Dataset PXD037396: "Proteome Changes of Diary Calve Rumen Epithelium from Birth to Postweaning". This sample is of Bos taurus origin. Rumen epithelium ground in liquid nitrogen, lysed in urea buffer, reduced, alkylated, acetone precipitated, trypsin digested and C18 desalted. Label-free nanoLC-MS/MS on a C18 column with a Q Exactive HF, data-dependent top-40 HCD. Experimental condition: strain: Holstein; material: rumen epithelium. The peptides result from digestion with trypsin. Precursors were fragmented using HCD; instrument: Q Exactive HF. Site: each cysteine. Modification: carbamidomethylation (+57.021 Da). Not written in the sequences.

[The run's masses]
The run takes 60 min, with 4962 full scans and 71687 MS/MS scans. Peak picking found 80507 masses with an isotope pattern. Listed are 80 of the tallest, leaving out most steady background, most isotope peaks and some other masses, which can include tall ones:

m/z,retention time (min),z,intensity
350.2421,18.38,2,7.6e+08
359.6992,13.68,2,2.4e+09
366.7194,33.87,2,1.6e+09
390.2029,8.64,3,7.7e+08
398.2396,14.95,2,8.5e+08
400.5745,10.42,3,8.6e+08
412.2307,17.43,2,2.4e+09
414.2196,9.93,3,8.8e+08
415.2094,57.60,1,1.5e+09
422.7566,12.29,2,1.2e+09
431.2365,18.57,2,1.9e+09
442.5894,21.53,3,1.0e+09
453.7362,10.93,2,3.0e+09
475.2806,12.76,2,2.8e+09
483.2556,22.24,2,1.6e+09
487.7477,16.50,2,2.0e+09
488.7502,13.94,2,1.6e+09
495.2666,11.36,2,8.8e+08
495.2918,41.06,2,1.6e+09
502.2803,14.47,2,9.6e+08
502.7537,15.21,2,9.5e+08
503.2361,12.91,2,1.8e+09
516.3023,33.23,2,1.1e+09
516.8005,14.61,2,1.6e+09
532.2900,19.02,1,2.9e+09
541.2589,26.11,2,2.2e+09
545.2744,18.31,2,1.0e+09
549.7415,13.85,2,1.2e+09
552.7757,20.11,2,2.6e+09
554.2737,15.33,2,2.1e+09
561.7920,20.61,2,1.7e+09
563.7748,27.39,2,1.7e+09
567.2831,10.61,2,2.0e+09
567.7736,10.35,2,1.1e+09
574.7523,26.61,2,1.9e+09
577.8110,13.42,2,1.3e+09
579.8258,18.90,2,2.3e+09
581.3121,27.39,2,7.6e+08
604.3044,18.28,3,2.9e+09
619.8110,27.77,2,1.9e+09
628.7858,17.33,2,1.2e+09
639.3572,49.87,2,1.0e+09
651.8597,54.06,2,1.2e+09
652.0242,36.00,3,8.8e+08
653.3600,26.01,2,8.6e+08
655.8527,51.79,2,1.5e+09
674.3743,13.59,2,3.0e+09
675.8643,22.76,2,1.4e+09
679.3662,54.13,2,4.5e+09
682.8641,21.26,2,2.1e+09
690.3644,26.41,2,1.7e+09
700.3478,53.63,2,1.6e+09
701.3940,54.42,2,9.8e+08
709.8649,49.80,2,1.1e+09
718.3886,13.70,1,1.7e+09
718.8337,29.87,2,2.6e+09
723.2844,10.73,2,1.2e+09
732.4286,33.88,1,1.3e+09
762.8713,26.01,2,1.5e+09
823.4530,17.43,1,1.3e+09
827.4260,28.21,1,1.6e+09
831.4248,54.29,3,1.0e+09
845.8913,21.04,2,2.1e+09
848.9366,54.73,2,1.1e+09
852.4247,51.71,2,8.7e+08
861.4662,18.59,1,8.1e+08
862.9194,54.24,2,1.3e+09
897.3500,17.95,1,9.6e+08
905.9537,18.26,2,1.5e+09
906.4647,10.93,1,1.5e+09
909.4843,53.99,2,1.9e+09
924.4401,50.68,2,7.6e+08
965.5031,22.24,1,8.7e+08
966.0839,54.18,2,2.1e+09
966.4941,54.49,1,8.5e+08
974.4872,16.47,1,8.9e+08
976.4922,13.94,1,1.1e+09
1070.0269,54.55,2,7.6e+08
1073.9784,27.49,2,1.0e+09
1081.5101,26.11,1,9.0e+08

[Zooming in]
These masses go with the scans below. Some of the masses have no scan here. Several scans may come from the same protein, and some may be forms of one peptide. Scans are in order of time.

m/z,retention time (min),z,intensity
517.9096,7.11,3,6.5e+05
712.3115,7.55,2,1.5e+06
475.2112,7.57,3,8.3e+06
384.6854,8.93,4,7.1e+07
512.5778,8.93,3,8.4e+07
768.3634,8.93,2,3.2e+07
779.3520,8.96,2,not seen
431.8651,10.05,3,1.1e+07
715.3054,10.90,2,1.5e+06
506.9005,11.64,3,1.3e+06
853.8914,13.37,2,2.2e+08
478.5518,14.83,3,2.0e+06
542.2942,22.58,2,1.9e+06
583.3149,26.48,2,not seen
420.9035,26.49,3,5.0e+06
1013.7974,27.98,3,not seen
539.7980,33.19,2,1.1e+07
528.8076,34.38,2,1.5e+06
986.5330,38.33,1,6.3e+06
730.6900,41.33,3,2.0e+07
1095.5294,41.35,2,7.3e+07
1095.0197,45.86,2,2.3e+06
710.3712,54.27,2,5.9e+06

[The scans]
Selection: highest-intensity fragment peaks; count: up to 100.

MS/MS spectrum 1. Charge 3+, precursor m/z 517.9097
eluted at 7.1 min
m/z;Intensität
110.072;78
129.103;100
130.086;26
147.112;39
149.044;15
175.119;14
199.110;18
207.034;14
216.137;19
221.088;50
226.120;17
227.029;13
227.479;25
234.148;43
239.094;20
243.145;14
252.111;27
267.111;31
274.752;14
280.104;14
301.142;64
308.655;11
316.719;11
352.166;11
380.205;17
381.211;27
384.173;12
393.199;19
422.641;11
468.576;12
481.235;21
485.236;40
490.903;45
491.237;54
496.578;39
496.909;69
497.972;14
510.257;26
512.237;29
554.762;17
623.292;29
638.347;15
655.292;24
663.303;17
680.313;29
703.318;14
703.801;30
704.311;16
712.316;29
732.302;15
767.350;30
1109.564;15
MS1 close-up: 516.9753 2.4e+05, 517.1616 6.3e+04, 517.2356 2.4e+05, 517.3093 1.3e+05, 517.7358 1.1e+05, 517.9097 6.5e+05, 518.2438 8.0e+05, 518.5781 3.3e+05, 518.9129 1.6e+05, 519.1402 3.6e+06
Peptide call: KNHEEEM(ox)KEFSK
Posterior probability: 99%
From: IF rod domain-containing protein (KRT13, A0A3Q1LJB2)
Fragment ions:
| m/z | ion |
|---|---|
| 129.10 | y1-H2O |
| 110.07 | H immonium |
| 496.91 | prec-CH4SO(3+) M+1 |
| 491.24 | b4-H2O |
| 234.15 | y2 |
| 147.11 | y1 |
| 496.58 | prec-CH4SO(3+) |
| 703.80 | y11-NH3(2+) |
| 712.32 | y11(2+) |
| 680.31 | y11-CH4SO(2+) |
| 512.24 | prec-NH3(3+) |
| 623.29 | y10-CH4SO(2+) |
| 381.21 | y3 |
| 510.26 | y4 |
| 130.09 | y1-NH3 |
| 655.29 | y10(2+) |
| 216.14 | y2-H2O |
| 393.20 | y6(2+) |
| 380.21 | b3 |
| 226.12 | b2-NH3 |
| 638.35 | y5 |
| 703.32 | b11(2+) |
| 243.15 | b2 |
| 384.17 | b6(2+) |

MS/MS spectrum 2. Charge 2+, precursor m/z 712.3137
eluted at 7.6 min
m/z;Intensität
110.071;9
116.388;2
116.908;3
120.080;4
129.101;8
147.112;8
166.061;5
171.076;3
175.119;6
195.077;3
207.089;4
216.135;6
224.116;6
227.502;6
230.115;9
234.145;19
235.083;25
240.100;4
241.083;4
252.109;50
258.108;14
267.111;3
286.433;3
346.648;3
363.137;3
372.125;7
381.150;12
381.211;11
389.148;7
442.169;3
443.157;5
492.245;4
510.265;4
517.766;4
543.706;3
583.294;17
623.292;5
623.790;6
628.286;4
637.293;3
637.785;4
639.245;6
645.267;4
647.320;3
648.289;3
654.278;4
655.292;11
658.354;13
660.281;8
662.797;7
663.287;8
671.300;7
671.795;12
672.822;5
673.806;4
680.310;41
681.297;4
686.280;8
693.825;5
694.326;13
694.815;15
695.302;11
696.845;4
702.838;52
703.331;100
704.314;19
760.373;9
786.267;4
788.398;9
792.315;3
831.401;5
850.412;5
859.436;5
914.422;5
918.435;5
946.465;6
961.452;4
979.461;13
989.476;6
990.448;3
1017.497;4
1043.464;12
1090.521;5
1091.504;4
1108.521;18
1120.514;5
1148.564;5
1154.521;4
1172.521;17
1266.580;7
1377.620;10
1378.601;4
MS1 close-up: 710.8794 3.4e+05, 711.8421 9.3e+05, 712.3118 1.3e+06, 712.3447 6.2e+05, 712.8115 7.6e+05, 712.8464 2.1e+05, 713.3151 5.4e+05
Relative to scan 1, this peptide measures about 128.09 Da lighter. Shared peaks include scan 1's y1, y2, y3, y4 and y10(2+). Moved by the same mass: that scan's b3 to 252.11 (b2 here).
Peptide call: NHEEEM(ox)KEFSK
Posterior probability: 99%
From: IF rod domain-containing protein (KRT13, A0A3Q1LJB2)
Fragment ions:
| m/z | ion |
|---|---|
| 252.11 | b2 |
| 680.31 | prec-CH4SO(2+) |
| 235.08 | b2-NH3 |
| 234.15 | y2 |
| 1108.52 | y9-CH4SO |
| 1172.52 | y9 |
| 381.15 | b3 |
| 1043.46 | y8 |
| 381.21 | y3 |
| 655.29 | y10(2+) |
| 110.07 | H immonium |
| 147.11 | y1 |
| 129.10 | y1-H2O |
| 639.25 | b5 |
| 623.79 | y10-CH4SO(2+) M+1 |
| 216.14 | y2-H2O |
| 224.12 | a2 |
| 623.29 | y10-CH4SO(2+) |
| 914.42 | y7 |
| 1154.52 | y9-H2O |
| 120.08 | F immonium |
| 510.27 | y4 |
| 492.25 | y4-H2O |
| 786.27 | b6 |
| 363.14 | b3-H2O |

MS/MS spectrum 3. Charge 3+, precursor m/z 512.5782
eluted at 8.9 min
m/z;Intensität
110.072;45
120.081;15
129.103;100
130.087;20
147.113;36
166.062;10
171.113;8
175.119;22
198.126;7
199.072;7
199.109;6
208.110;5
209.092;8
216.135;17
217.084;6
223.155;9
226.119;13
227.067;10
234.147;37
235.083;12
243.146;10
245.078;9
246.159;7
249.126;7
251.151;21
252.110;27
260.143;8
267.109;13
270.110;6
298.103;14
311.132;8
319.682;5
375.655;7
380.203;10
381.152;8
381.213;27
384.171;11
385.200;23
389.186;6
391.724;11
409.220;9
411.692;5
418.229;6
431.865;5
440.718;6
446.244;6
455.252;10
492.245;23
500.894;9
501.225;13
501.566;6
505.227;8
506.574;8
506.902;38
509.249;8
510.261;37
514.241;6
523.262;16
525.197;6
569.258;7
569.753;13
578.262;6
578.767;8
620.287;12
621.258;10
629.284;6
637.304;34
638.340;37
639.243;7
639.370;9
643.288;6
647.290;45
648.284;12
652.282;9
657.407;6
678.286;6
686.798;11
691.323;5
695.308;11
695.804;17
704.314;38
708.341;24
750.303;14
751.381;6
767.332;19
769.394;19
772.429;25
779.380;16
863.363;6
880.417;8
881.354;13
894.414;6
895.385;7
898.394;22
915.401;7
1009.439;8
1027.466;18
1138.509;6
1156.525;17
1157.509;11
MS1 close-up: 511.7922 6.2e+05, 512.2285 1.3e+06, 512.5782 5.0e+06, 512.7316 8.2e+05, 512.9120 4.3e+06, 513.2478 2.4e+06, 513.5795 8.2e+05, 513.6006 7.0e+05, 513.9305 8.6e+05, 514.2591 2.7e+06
Relative to scan 1, this peptide measures about 15.99 Da lighter. Recurring here: that scan's b2, b3, b6(2+), y1, y2, y3, y4 and y5. Moved by the same mass, divided by the ion's charge: that scan's b11(2+) to 695.31, y6(2+) to 385.20, y10(2+) to 647.29, y11(2+) to 704.31.
Peptide call: KNHEEEMKEFSK
Posterior probability: 99%
From: IF rod domain-containing protein (KRT13, A0A3Q1LJB2)
Fragment ions:
| m/z | ion |
|---|---|
| 129.10 | y1-H2O |
| 647.29 | y10(2+) |
| 110.07 | H immonium |
| 506.90 | prec-NH3(3+) |
| 704.31 | y11(2+) |
| 234.15 | y2 |
| 510.26 | y4 |
| 638.34 | y5 |
| 147.11 | y1 |
| 381.21 | y3 |
| 252.11 | NH internal |
| 492.25 | y4-H2O |
| 385.20 | y6(2+) |
| 130.09 | y1-NH3 |
| 767.33 | b6 |
| 769.39 | y6 |
| 1027.47 | y8 |
| 216.14 | y2-H2O |
| 1156.53 | y9 |
| 695.80 | y11-NH3(2+) |
| 120.08 | F immonium |
| 750.30 | b6-NH3 |
| 226.12 | b2-NH3 |
| 267.11 | HE internal |
| 569.75 | b9-NH3(2+) |
| 881.35 | b7-NH3 |
| 620.29 | b5-H2O |
| 695.31 | b11(2+) |
| 384.17 | b6(2+) |
| 686.80 | b11-NH3(2+) |
| 380.20 | b3 |
| 621.26 | b5-NH3 |
| 243.15 | b2 |
| 381.15 | NHE internal |
| 260.14 | MK internal |
| 1009.44 | b8-NH3 |
| 311.13 | b5-NH3(2+) |
| 578.77 | y9(2+) |
| 509.25 | b4 |
| 506.57 | prec-H2O(3+) |
| 505.23 | b8-NH3(2+) |
| 880.42 | y7-H2O |
| 375.66 | b6-NH3(2+) |
| 569.26 | b9-H2O(2+) |
| 578.26 | b9(2+) |
| 440.72 | y7-H2O(2+) |
| 525.20 | HEEE internal |
| 751.38 | y6-H2O |
| 1138.51 | y9-H2O |
| 514.24 | y8(2+) |
| 389.19 | EMK internal |
| 643.29 | b10-NH3(2+) |
| 431.87 | y10(3+) |
| 319.68 | y5(2+) |
Probably co-isolated: EDAANNYAR [z=2] - y1 175.12, b2 245.08, y2 246.16, y3 409.22, y4 523.26, y5 637.30, y6 708.34, y7 779.38, y8 894.41

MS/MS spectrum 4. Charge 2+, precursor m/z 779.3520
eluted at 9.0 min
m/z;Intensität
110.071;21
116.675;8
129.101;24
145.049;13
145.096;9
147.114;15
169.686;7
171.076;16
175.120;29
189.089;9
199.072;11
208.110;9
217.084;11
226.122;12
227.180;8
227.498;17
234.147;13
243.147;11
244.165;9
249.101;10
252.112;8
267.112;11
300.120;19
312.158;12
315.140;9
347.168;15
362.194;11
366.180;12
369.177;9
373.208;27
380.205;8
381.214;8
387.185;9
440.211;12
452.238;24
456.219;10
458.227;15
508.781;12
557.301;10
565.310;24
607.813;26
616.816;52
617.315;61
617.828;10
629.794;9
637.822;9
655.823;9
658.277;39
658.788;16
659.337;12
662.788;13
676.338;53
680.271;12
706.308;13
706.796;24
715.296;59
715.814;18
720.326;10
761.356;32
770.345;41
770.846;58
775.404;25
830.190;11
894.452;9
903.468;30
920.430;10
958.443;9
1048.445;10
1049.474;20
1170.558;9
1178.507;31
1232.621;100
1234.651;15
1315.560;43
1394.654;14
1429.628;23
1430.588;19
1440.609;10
Compared with scan 3, this peptide measures about 21.98 Da heavier. Shared peaks include that scan's b2, b3, y1, y2 and y3. Moved by the same mass, divided by the ion's charge: that scan's b11(2+) to 706.31, y9 to 1178.51, y10(2+) to 658.28, y11(2+) to 715.30.
Peptide call: KNHEEEMKEFSK + a sodium ion in place of a proton (+21.982 Da) (site open)
Posterior probability: 90%
From: IF rod domain-containing protein (KRT13, A0A3Q1LJB2)
Fragment ions:
| m/z | ion |
|---|---|
| 715.30 | y11(2+) |
| 770.85 | prec-NH3(2+) |
| 1315.56 | y10 |
| 770.35 | prec-H2O(2+) |
| 658.28 | y10(2+) |
| 1178.51 | y9 |
| 129.10 | y1-H2O |
| 706.80 | y11-NH3(2+) |
| 1429.63 | y11 |
| 110.07 | H immonium |
| 1049.47 | y8 |
| 147.11 | y1 |
| 706.31 | b11(2+) |
| 234.15 | y2 |
| 662.79 | b10(2+) |
| 226.12 | b2-NH3 |
| 362.19 | b3-H2O |
| 243.15 | b2 |
| 1048.45 | b8 |
| 920.43 | y7 |
| 381.21 | y3 |
| 380.21 | b3 |

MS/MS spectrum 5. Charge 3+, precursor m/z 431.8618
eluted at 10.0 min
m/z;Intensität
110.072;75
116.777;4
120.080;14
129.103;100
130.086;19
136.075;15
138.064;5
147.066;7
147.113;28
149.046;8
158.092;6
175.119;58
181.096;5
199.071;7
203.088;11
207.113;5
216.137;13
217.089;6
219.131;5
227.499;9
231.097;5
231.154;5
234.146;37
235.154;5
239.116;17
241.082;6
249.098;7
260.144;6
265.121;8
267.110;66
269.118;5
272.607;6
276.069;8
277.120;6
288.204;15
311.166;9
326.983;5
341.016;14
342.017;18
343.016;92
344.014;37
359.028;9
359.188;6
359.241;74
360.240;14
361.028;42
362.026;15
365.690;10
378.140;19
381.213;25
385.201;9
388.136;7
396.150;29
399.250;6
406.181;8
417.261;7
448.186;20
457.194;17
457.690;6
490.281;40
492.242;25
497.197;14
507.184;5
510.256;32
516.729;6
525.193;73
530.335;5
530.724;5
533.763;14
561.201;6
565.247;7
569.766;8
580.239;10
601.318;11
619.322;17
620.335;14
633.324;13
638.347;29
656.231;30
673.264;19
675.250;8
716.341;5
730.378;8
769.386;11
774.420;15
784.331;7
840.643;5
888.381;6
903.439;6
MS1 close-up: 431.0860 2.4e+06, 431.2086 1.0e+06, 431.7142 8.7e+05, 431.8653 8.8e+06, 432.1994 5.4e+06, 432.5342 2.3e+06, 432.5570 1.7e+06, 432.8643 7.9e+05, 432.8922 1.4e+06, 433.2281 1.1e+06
Compared with scan 3, the neutral mass is about 242.15 Da lighter. The peaks in common include that scan's y1, y2, y3, y4, y5, y6 and y6(2+). Shifted by that mass, divided by the ion's charge: scan 3's b6 to 525.19 (b4 here), b9(2+) to 457.19 (b7(2+) here).
Peptide call: HEEEMKEFSK
Posterior probability: 99%
From: IF rod domain-containing protein (KRT13, A0A3Q1LJB2)
Fragment ions:
| m/z | ion |
|---|---|
| 129.10 | y1-H2O |
| 110.07 | H immonium |
| 525.19 | b4 |
| 267.11 | b2 |
| 234.15 | y2 |
| 510.26 | y4 |
| 656.23 | b5 |
| 396.15 | b3 |
| 638.35 | y5 |
| 147.11 | y1 |
| 381.21 | y3 |
| 492.24 | y4-H2O |
| 448.19 | b7-H2O(2+) |
| 130.09 | y1-NH3 |
| 378.14 | b3-H2O |
| 239.12 | a2 |
| 457.19 | b7(2+) |
| 120.08 | F immonium |
| 497.20 | a4 |
| 620.34 | y5-H2O |
| 216.14 | y2-H2O |
| 769.39 | y6 |
| 385.20 | y6(2+) |
| 311.17 | y5-NH3(2+) |
| 569.77 | y9-H2O(2+) |
| 388.14 | EEE internal |
| 249.10 | b2-H2O |
| 784.33 | b6 |
| 277.12 | EF internal |
| 260.14 | MK internal |
| 507.18 | b4-H2O |
| 530.72 | b8(2+) |

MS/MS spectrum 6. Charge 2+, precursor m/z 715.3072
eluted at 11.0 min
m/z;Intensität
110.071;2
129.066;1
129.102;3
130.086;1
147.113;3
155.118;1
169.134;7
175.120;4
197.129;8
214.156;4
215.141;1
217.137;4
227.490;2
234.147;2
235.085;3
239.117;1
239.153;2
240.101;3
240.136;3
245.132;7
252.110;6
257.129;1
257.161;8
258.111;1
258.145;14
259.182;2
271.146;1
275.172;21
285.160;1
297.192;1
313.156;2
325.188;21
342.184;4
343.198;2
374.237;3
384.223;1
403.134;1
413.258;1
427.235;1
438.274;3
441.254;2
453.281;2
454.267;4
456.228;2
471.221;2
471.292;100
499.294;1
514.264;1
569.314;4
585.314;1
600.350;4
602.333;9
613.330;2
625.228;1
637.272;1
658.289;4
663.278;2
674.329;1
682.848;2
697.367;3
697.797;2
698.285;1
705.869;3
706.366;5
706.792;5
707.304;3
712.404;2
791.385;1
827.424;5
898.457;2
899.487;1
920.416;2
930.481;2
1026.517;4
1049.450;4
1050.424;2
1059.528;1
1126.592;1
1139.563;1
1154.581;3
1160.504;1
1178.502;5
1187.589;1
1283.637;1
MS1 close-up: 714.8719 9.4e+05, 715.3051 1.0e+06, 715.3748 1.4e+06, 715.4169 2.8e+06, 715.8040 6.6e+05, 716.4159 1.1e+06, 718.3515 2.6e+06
Peptide call: NHEEEMKEFSK plus a sodium ion in place of a proton (+21.982 Da), site not determined
Posterior probability: 40%
From: IF rod domain-containing protein (KRT13, A0A3Q1LJB2), if the peptide is right
Fragment ions:
| m/z | ion |
|---|---|
| 252.11 | b2 |
| 706.79 | prec-NH3(2+) |
| 1178.50 | y9 |
| 658.29 | y10(2+) |
| 1049.45 | y8 |
| 147.11 | y1 |
| 235.09 | b2-NH3 |
| 129.10 | y1-H2O |
| 110.07 | H immonium |
| 920.42 | y7 |
| 234.15 | y2 |
| 1160.50 | y9-H2O |
| 130.09 | y1-NH3 |
| 791.39 | y6 |

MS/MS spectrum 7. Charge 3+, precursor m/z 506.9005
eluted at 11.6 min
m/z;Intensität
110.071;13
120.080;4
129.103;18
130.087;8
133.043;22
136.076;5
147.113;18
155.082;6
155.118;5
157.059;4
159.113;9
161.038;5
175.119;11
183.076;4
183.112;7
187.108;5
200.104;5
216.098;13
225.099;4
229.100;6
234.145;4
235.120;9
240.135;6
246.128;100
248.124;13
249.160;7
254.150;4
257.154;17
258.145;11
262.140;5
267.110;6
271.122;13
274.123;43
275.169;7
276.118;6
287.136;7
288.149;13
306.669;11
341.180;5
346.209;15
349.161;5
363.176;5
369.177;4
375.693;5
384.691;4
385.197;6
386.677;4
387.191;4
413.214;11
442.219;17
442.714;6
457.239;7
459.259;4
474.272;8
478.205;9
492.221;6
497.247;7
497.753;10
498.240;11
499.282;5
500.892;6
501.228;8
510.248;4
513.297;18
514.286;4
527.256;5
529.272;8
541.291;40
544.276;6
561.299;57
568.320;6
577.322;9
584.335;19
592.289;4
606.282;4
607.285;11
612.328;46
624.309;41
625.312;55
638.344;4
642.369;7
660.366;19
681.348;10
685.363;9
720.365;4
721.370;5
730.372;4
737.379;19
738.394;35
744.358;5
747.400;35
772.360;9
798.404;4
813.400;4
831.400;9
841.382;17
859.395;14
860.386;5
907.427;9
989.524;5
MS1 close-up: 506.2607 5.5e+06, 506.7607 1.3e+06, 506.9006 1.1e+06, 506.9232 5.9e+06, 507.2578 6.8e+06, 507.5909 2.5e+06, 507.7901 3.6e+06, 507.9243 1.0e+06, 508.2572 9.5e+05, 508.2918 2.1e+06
Peptide call: KN(-nh3)HEEEMKEFSK
Posterior probability: 35%
From: IF rod domain-containing protein (KRT13, A0A3Q1LJB2), if the peptide is right
Fragment ions:
| m/z | ion |
|---|---|
| 129.10 | y1-H2O |
| 147.11 | y1 |
| 110.07 | H immonium |
| 130.09 | y1-NH3 |
| 501.23 | prec-NH3(3+) |
| 492.22 | b4 |
| 385.20 | y6(2+) |
| 500.89 | prec-H2O(3+) |
| 363.18 | b3 |
| 510.25 | y4 |
| 638.34 | y5 |
| 120.08 | F immonium |
| 234.15 | y2 |

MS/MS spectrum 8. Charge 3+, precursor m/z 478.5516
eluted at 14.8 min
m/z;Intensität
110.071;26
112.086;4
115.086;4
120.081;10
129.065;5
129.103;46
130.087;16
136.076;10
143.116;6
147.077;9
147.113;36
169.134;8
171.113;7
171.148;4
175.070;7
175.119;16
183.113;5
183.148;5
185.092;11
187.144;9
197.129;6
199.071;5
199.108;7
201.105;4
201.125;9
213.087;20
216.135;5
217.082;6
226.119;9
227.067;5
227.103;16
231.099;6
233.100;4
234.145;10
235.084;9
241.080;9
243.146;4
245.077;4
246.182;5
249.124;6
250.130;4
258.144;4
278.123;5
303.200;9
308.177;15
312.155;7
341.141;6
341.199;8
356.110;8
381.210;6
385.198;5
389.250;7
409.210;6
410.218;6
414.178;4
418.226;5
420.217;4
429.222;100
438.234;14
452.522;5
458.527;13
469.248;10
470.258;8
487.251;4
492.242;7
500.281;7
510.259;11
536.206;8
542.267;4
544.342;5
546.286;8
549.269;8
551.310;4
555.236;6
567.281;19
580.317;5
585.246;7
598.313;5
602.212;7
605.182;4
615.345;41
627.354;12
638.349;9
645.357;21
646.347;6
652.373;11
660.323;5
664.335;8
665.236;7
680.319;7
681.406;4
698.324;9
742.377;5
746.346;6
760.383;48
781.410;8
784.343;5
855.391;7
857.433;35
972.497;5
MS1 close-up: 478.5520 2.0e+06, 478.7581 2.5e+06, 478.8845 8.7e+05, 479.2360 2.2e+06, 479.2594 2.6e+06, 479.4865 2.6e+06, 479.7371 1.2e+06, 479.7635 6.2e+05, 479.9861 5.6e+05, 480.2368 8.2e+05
Relative to scan 2, this peptide measures about 10.02 Da heavier. The peaks in common include that scan's y1, y2, y3 and y4.
Peptide call: (+26)-NHEEEMKEFSK
Posterior probability: 70%
From: IF rod domain-containing protein (KRT13, A0A3Q1LJB2), if the peptide is right
Fragment ions:
| m/z | ion |
|---|---|
| 129.10 | y1-H2O |
| 147.11 | y1 |
| 110.07 | H immonium |
| 130.09 | y1-NH3 |
| 510.26 | y4 |
| 234.15 | y2 |
| 120.08 | F immonium |
| 638.35 | y5 |
| 536.21 | b4 |
| 492.24 | y4-H2O |
| 381.21 | y3 |
| 385.20 | y6(2+) |
| 216.14 | y2-H2O |
| 278.12 | b2 |
| 250.13 | a2 |

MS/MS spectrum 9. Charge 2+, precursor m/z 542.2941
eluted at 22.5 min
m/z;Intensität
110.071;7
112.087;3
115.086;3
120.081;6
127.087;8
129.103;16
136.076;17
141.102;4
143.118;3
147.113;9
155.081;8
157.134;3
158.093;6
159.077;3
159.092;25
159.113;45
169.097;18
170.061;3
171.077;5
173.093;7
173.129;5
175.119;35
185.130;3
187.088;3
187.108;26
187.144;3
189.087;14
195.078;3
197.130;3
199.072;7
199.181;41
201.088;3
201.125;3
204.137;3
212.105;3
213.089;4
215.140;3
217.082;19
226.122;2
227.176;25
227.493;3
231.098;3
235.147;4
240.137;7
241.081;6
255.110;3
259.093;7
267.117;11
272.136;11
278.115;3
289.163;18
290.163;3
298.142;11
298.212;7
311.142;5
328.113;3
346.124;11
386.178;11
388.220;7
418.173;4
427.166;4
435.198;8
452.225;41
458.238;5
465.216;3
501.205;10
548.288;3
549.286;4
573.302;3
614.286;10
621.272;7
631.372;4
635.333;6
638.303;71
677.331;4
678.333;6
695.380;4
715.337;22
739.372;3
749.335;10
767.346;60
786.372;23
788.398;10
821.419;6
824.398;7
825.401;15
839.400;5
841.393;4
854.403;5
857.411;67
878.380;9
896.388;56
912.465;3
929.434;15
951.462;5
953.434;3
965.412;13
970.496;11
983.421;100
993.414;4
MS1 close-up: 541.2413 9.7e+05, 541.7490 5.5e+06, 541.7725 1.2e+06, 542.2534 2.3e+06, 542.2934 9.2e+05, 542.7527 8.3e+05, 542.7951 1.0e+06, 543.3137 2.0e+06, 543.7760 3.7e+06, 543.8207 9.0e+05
Peptide call: ILAATIDN(-nh3)NR
Posterior probability: 35%
Other possibilities: ILAATIDNN(-nh3)R (prob. 35%)
From: IF rod domain-containing protein (KRT13, A0A3Q1LJB2), if the peptide is right
Fragment ions, taking the likeliest candidate:
| m/z | ion |
|---|---|
| 857.41 | y8 |
| 199.18 | a2 |
| 175.12 | y1 |
| 227.18 | b2 |
| 786.37 | y7 |
| 715.34 | y6 |
| 289.16 | y2 |
| 970.50 | y9 |
| 272.14 | y2-NH3 |
| 386.18 | y3 |
| 614.29 | y5 |
| 501.21 | y4 |
| 298.21 | b3 |
| 158.09 | y1-NH3 |
| 839.40 | y8-H2O |
| 112.09 | R-NH3 immonium |

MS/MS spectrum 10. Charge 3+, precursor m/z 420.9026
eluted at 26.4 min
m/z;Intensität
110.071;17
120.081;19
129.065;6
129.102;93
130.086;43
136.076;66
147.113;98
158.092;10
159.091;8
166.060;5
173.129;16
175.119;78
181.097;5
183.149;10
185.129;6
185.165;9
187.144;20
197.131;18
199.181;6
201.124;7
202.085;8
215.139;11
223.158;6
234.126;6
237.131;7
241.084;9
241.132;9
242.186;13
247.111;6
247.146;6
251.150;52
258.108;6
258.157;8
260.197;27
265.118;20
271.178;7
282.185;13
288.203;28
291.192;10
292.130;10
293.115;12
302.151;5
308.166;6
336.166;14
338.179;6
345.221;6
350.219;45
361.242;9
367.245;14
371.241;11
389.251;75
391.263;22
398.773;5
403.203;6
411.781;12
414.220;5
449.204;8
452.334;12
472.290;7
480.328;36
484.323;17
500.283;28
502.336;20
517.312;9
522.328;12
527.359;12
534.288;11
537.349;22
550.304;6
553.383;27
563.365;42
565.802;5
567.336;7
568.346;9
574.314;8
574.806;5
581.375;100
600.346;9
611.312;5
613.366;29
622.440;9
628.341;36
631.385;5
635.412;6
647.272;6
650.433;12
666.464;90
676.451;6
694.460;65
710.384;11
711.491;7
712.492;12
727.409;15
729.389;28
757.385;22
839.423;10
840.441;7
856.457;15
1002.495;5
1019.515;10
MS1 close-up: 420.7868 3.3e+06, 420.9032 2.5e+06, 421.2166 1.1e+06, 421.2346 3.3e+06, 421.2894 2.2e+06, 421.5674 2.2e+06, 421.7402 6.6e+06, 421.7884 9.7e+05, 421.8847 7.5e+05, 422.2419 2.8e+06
Peptide call: LKYENE(-h2o)LTLR
Posterior probability: 85%
From: IF rod domain-containing protein (KRT13, A0A3Q1LJB2)
Fragment ions:
| m/z | ion |
|---|---|
| 175.12 | y1 |
| 389.25 | y3 |
| 136.08 | Y immonium |
| 613.37 | y5 |
| 288.20 | y2 |
| 502.34 | y4 |
| 484.32 | y4-H2O |
| 727.41 | y6 |
| 856.46 | y7 |
| 242.19 | b2 |
| 534.29 | b4 |
| 371.24 | y3-H2O |
| 710.38 | y6-NH3 |
| 1019.52 | y8 |
| 158.09 | y1-NH3 |
| 839.42 | y7-NH3 |
| 574.31 | y9(2+) |
| 271.18 | y2-NH3 |
| 1002.50 | y8-NH3 |

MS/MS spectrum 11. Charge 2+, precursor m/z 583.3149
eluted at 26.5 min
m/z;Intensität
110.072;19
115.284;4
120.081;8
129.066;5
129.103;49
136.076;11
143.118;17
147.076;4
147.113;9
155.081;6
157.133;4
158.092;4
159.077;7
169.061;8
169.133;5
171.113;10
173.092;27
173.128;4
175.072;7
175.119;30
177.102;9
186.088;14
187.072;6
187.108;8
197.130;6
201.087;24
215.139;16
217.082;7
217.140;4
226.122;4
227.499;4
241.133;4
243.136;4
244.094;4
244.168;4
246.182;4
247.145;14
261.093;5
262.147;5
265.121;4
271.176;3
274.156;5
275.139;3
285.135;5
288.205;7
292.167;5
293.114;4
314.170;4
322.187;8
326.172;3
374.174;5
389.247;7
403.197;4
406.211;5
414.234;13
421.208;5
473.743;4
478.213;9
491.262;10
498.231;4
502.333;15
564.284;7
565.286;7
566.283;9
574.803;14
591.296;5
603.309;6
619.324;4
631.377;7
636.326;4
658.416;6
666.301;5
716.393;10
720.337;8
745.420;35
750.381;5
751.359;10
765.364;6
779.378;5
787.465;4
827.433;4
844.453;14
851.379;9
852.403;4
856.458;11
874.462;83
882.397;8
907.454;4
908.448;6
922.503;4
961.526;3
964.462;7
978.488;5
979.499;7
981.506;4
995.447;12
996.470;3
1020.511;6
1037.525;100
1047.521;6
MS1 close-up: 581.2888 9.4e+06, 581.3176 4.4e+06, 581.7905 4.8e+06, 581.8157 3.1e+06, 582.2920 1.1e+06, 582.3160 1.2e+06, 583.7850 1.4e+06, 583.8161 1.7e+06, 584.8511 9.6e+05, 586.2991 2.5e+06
Relative to scan 10, this peptide measures about 95.07 Da lighter. Shared peaks include that scan's y1, y2, y3 and y4.
Peptide call: KYENELTLR
Posterior probability: 99%
From: IF rod domain-containing protein (KRT13, A0A3Q1LJB2)
Fragment ions:
| m/z | ion |
|---|---|
| 1037.53 | y8 |
| 874.46 | y7 |
| 745.42 | y6 |
| 175.12 | y1 |
| 502.33 | y4 |
| 574.80 | prec-NH3(2+) |
| 136.08 | Y immonium |
| 856.46 | y7-H2O |
| 631.38 | y5 |
| 288.21 | y2 |
| 389.25 | y3 |
| 421.21 | b3 |
| 274.16 | b2-H2O |
| 292.17 | b2 |
| 403.20 | b3-H2O |
| 158.09 | y1-NH3 |
| 271.18 | y2-NH3 |
| 275.14 | b2-NH3 |

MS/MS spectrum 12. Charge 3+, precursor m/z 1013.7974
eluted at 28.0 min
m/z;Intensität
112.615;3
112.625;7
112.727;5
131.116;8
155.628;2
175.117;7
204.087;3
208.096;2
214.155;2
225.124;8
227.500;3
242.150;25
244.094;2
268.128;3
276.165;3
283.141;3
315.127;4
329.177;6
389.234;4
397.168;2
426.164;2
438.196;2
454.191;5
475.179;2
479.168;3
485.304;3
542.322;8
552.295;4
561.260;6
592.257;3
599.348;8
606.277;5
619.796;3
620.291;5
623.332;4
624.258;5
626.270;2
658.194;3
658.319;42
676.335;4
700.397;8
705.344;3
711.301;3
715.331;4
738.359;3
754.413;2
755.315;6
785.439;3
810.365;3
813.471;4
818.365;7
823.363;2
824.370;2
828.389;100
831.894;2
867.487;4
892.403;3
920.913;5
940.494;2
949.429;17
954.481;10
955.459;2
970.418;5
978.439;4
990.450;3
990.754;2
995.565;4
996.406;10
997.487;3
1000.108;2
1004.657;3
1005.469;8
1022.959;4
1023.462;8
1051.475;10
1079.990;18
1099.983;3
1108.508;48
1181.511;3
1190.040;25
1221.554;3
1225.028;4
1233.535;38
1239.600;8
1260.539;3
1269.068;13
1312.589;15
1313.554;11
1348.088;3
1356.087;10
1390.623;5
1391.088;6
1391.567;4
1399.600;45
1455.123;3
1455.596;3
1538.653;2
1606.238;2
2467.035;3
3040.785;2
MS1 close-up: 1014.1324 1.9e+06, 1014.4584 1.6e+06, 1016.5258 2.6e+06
Peptide call: LQSSSASYGGGFGGGSCQLGGGRSISTCSTR
Posterior probability: 99%
From: IF rod domain-containing protein (KRT13, A0A3Q1LJB2)
Fragment ions:
| m/z | ion |
|---|---|
| 1108.51 | b24(2+) |
| 1399.60 | y29(2+) |
| 1233.54 | y25(2+) |
| 242.15 | b2 |
| 1190.04 | y24(2+) |
| 1079.99 | y22(2+) |
| 949.43 | y19(2+) |
| 1312.59 | y27(2+) |
| 1269.07 | y26(2+) |
| 1313.55 | b15 |
| 1356.09 | y28(2+) |
| 1051.48 | y21(2+) |
| 225.12 | b2-NH3 |
| 1023.46 | y20(2+) M+1 |
| 175.12 | y1 |
| 1391.09 | y29-NH3(2+) |
| 329.18 | b3 |
| 920.91 | y18(2+) |
| 1390.62 | y29-H2O(2+) |
| 1022.96 | y20(2+) |
| 1225.03 | y25-NH3(2+) |
| 676.34 | y13(2+) |
| 276.17 | y2 |
| 711.30 | y6 |
| 619.80 | y12(2+) |
| 1099.98 | b24-NH3(2+) |
| 1221.55 | y12-NH3 |
| 1260.54 | y26-NH3(2+) |
| 892.40 | y17(2+) |
| 1455.12 | y30-NH3(2+) |
| 1181.51 | b13-H2O |
| 824.37 | b8 |
| 214.16 | a2 |

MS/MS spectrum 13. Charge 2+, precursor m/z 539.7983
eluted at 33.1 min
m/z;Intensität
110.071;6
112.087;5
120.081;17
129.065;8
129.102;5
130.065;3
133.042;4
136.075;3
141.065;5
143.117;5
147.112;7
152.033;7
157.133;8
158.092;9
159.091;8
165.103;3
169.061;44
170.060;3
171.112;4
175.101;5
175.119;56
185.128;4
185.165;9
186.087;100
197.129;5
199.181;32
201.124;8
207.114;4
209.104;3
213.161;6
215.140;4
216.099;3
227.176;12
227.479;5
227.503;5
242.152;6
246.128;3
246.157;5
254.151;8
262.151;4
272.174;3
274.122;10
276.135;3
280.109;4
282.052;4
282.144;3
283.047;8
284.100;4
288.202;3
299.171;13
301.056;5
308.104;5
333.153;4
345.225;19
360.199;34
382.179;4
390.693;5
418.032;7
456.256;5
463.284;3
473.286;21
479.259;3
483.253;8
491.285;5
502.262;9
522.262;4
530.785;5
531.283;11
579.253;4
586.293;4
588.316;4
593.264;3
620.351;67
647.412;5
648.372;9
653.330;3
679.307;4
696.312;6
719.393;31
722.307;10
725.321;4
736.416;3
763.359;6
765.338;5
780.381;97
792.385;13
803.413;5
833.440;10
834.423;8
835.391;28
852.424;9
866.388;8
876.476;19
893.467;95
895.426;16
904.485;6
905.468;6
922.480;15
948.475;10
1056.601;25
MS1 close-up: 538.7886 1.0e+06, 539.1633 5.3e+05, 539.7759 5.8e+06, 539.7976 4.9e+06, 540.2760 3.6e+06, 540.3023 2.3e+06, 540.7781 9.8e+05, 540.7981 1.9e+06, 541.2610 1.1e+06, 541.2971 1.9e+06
Peptide call: IILEIDNAR, carrying a sodium ion in place of a proton (+21.982 Da) at an undetermined site
Posterior probability: 85%
Other possibilities: IILEDINAR plus a sodium ion in place of a proton (+21.982 Da), site not determined (prob. 5%)
From: IF rod domain-containing protein (KRT13, A0A3Q1LJB2)
Fragment ions, taking the likeliest candidate:
| m/z | ion |
|---|---|
| 175.12 | y1 |
| 360.20 | y3 |
| 199.18 | a2 |
| 719.39 | b6 |
| 835.39 | y7-NH3 |
| 227.18 | b2 |
| 531.28 | prec-NH3(2+) |
| 948.48 | y8-NH3 |
| 833.44 | b7 |
| 722.31 | y6-NH3 |
| 852.42 | y7 |
| 158.09 | y1-NH3 |
| 483.25 | y8(2+) |
| 904.49 | b8 |
| 246.16 | y2 |
| 112.09 | R-NH3 immonium |
| 491.29 | b4 |
| 530.79 | prec-H2O(2+) |
| 588.32 | y5 |

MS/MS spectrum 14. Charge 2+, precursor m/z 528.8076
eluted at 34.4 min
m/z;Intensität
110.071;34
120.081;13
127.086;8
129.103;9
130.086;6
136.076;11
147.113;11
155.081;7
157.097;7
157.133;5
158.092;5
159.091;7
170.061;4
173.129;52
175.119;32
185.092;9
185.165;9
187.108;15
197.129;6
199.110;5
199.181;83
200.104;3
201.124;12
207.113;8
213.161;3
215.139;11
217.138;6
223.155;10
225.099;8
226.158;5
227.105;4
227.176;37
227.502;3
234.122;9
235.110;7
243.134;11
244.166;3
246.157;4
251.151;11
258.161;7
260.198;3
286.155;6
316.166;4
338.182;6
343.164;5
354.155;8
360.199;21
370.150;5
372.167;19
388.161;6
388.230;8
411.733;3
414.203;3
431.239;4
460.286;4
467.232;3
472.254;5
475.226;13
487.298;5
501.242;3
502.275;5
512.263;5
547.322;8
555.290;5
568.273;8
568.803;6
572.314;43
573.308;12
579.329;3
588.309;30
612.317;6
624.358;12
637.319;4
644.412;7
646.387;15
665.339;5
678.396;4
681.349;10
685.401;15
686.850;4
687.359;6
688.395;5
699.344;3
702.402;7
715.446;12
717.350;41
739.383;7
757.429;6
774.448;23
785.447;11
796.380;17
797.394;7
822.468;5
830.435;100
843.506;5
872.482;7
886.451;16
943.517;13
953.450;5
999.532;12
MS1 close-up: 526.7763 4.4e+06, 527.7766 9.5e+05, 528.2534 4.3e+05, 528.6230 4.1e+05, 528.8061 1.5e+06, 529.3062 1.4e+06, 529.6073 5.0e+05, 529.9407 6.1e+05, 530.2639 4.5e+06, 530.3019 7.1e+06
Relative to scan 13, this peptide measures about 21.98 Da lighter. Shared peaks include scan 13's b2, y1, y2, y3 and y5. Moved by the same mass: that scan's y7 to 830.44.
Peptide call: IILEIDNAR
Posterior probability: 99%
From: IF rod domain-containing protein (KRT13, A0A3Q1LJB2)
Fragment ions:
| m/z | ion |
|---|---|
| 830.44 | y7 |
| 199.18 | a2 |
| 717.35 | y6 |
| 227.18 | b2 |
| 175.12 | y1 |
| 588.31 | y5 |
| 360.20 | y3 |
| 475.23 | y4 |
| 943.52 | y8 |
| 158.09 | y1-NH3 |
| 246.16 | y2 |
| 699.34 | y6-H2O |

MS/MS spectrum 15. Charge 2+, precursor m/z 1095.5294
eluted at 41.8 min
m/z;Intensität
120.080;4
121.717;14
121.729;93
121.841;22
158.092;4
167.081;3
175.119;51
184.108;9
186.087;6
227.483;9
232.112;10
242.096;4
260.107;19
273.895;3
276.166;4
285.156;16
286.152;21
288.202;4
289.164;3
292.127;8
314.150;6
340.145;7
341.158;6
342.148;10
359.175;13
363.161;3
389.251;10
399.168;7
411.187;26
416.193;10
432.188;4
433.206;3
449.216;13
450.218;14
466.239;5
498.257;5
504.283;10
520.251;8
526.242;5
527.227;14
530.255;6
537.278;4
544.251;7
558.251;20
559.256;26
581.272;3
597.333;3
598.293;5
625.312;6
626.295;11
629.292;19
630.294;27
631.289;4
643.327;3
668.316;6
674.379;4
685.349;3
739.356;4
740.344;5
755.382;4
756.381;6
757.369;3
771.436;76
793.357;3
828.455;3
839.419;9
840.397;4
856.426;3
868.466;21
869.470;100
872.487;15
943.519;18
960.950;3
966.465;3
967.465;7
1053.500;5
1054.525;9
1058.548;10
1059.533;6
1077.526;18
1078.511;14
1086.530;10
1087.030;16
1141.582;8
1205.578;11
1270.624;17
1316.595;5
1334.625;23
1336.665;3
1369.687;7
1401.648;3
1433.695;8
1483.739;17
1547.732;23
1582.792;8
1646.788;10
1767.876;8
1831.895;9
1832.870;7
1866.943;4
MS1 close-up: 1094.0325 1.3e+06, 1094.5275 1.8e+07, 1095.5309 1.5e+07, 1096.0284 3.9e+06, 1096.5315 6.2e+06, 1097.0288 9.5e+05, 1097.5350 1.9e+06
Peptide call: QMVGQVNVEM(ox)DATPGIDLTR
Posterior probability: 99%
From: IF rod domain-containing protein (KRT13, A0A3Q1LJB2)
Fragment ions:
| m/z | ion |
|---|---|
| 771.44 | y7 |
| 175.12 | y1 |
| 1547.73 | y14 |
| 1334.63 | y12 |
| 260.11 | b2 |
| 943.52 | y9 |
| 1483.74 | y14-CH4SO |
| 1270.62 | y12-CH4SO |
| 1087.03 | prec-NH3(2+) |
| 285.16 | VGQ internal |
| 872.49 | y8 |
| 527.23 | b5-NH3 |
| 359.18 | b3 |
| 1205.58 | y11 |
| 626.30 | b6-NH3 |
| 1058.55 | y10 |
| 389.25 | y3 |
| 504.28 | y4 |
| 1086.53 | prec-H2O(2+) |
| 416.19 | b4 |
| 342.15 | b3-NH3 |
| 1646.79 | y15 |
| 232.11 | a2 |
| 839.42 | b8-NH3 |
| 1831.90 | y17 |
| 1767.88 | y17-CH4SO |
| 1433.70 | y13 |
| 1141.58 | y11-CH4SO |
| 967.47 | b9-H2O |
| 399.17 | b4-NH3 |
| 544.25 | b5 |
| 1369.69 | y13-CH4SO |
| 341.16 | b3-H2O |
| 625.31 | b6-H2O |
| 740.34 | b7-NH3 |
| 526.24 | b5-H2O |
| 1316.60 | y12-H2O |
| 674.38 | y6 |
| 242.10 | b2-H2O |
| 739.36 | b7-H2O |
| 158.09 | y1-NH3 |
| 276.17 | y2 |
| 757.37 | b7 |
| 643.33 | b6 |
| 856.43 | b8 |

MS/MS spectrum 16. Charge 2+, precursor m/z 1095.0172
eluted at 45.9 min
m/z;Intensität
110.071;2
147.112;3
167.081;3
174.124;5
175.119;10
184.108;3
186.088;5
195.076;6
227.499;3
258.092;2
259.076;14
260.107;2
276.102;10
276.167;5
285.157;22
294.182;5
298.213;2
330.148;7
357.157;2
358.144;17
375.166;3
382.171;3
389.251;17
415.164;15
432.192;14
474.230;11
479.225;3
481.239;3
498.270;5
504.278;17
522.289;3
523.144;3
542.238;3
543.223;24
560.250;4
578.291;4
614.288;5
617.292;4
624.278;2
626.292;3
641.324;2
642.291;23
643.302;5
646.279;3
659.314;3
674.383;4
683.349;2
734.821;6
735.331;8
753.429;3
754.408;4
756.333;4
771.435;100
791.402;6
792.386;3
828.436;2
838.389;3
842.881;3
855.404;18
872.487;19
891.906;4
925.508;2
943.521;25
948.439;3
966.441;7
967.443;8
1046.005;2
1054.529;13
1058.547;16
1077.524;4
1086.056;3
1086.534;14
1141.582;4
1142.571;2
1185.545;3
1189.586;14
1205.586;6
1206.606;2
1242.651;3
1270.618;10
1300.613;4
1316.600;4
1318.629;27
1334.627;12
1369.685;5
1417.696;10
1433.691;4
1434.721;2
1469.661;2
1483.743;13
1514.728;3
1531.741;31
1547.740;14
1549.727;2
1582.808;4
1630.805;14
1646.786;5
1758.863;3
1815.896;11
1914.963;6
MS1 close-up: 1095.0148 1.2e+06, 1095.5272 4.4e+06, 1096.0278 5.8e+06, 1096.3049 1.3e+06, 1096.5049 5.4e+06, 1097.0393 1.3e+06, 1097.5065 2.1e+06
Compared with scan 15, this peptide measures about 1.02 Da lighter. Recurring here: scan 15's y7, y8, y9, y10, y11, y12, y13 and y14. Moved by the same mass: scan 15's b2 to 259.08, b3 to 358.14, b4 to 415.16, b5 to 543.22, b6 to 642.29.
Peptide call: (pyro)-QM(ox)VGQVNVEM(ox)DATPGIDLTR
Posterior probability: 99%
From: IF rod domain-containing protein (KRT13, A0A3Q1LJB2)
Fragment ions:
| m/z | ion |
|---|---|
| 771.44 | y7 |
| 943.52 | y9 |
| 543.22 | b5 |
| 642.29 | b6 |
| 285.16 | VGQ internal |
| 872.49 | y8 |
| 855.40 | b8 |
| 358.14 | b3 |
| 504.28 | y4 |
| 389.25 | y3 |
| 1058.55 | y10 |
| 415.16 | b4 |
| 1547.74 | y14 |
| 259.08 | b2 |
| 432.19 | M(ox)VGQ internal |
| 1483.74 | y14-CH4SO |
| 1334.63 | y12 |
| 175.12 | y1 |
| 967.44 | b9-H2O M+1 |
| 966.44 | b9-H2O |
| 330.15 | a3 |
| 1205.59 | y11 |
| 195.08 | b2-CH4SO |
| 791.40 | b8-CH4SO |
| 186.09 | GQ internal |
| 276.17 | y2 |
| 1433.69 | y13 |
| 1582.81 | y15-CH4SO |
| 754.41 | y7-NH3 |
| 756.33 | b7 |
| 674.38 | y6 |
| 1141.58 | y11-CH4SO |
| 578.29 | b6-CH4SO |
| 1316.60 | y12-H2O |
| 479.23 | b5-CH4SO |
| 753.43 | y7-H2O |
| 624.28 | b6-H2O |
| 925.51 | y9-H2O |

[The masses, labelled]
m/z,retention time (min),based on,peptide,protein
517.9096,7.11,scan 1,KNHEEEM(ox)KEFSK,KRT13
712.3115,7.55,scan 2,NHEEEM(ox)KEFSK,KRT13
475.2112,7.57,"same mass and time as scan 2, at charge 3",NHEEEM(ox)KEFSK,KRT13
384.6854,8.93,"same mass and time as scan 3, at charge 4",KNHEEEMKEFSK,KRT13
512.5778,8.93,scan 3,KNHEEEMKEFSK,KRT13
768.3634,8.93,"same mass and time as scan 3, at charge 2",KNHEEEMKEFSK,KRT13
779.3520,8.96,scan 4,"KNHEEEMKEFSK, carrying a sodium ion in place of a proton (+21.982 Da) at an undetermined site",KRT13
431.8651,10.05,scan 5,HEEEMKEFSK,KRT13
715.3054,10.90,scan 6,NHEEEMKEFSK + a sodium ion in place of a proton (+21.982 Da) (site open) (only a guess),"KRT13, if the peptide is right"
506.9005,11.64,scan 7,KN(-nh3)HEEEMKEFSK (only a guess),"KRT13, if the peptide is right"
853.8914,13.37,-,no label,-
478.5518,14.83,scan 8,(+26)-NHEEEMKEFSK (uncertain),"KRT13, if the peptide is right"
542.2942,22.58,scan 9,ILAATIDN(-nh3)NR (only a guess),"KRT13, if the peptide is right"
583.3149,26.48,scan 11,KYENELTLR,KRT13
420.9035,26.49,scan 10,LKYENE(-h2o)LTLR,KRT13
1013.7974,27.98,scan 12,LQSSSASYGGGFGGGSCQLGGGRSISTCSTR,KRT13
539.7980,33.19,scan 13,IILEIDNAR + a sodium ion in place of a proton (+21.982 Da) (site open),KRT13
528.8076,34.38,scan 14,IILEIDNAR,KRT13
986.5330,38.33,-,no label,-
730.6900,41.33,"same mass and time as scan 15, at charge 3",QMVGQVNVEM(ox)DATPGIDLTR,KRT13
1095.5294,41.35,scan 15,QMVGQVNVEM(ox)DATPGIDLTR,KRT13
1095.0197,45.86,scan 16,(pyro)-QM(ox)VGQVNVEM(ox)DATPGIDLTR,KRT13
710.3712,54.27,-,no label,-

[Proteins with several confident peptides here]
- Scans 1, 2, 3, 4, 5, 10, 11, 12, 13, 14, 15 and 16: 8 peptides of IF rod domain-containing protein (KRT13, A0A3Q1LJB2). These scans cover residues 5-35, 172-180, 188-197 and 237-268 of its 415 residues. Scans 6, 7, 8 and 9 may belong here too.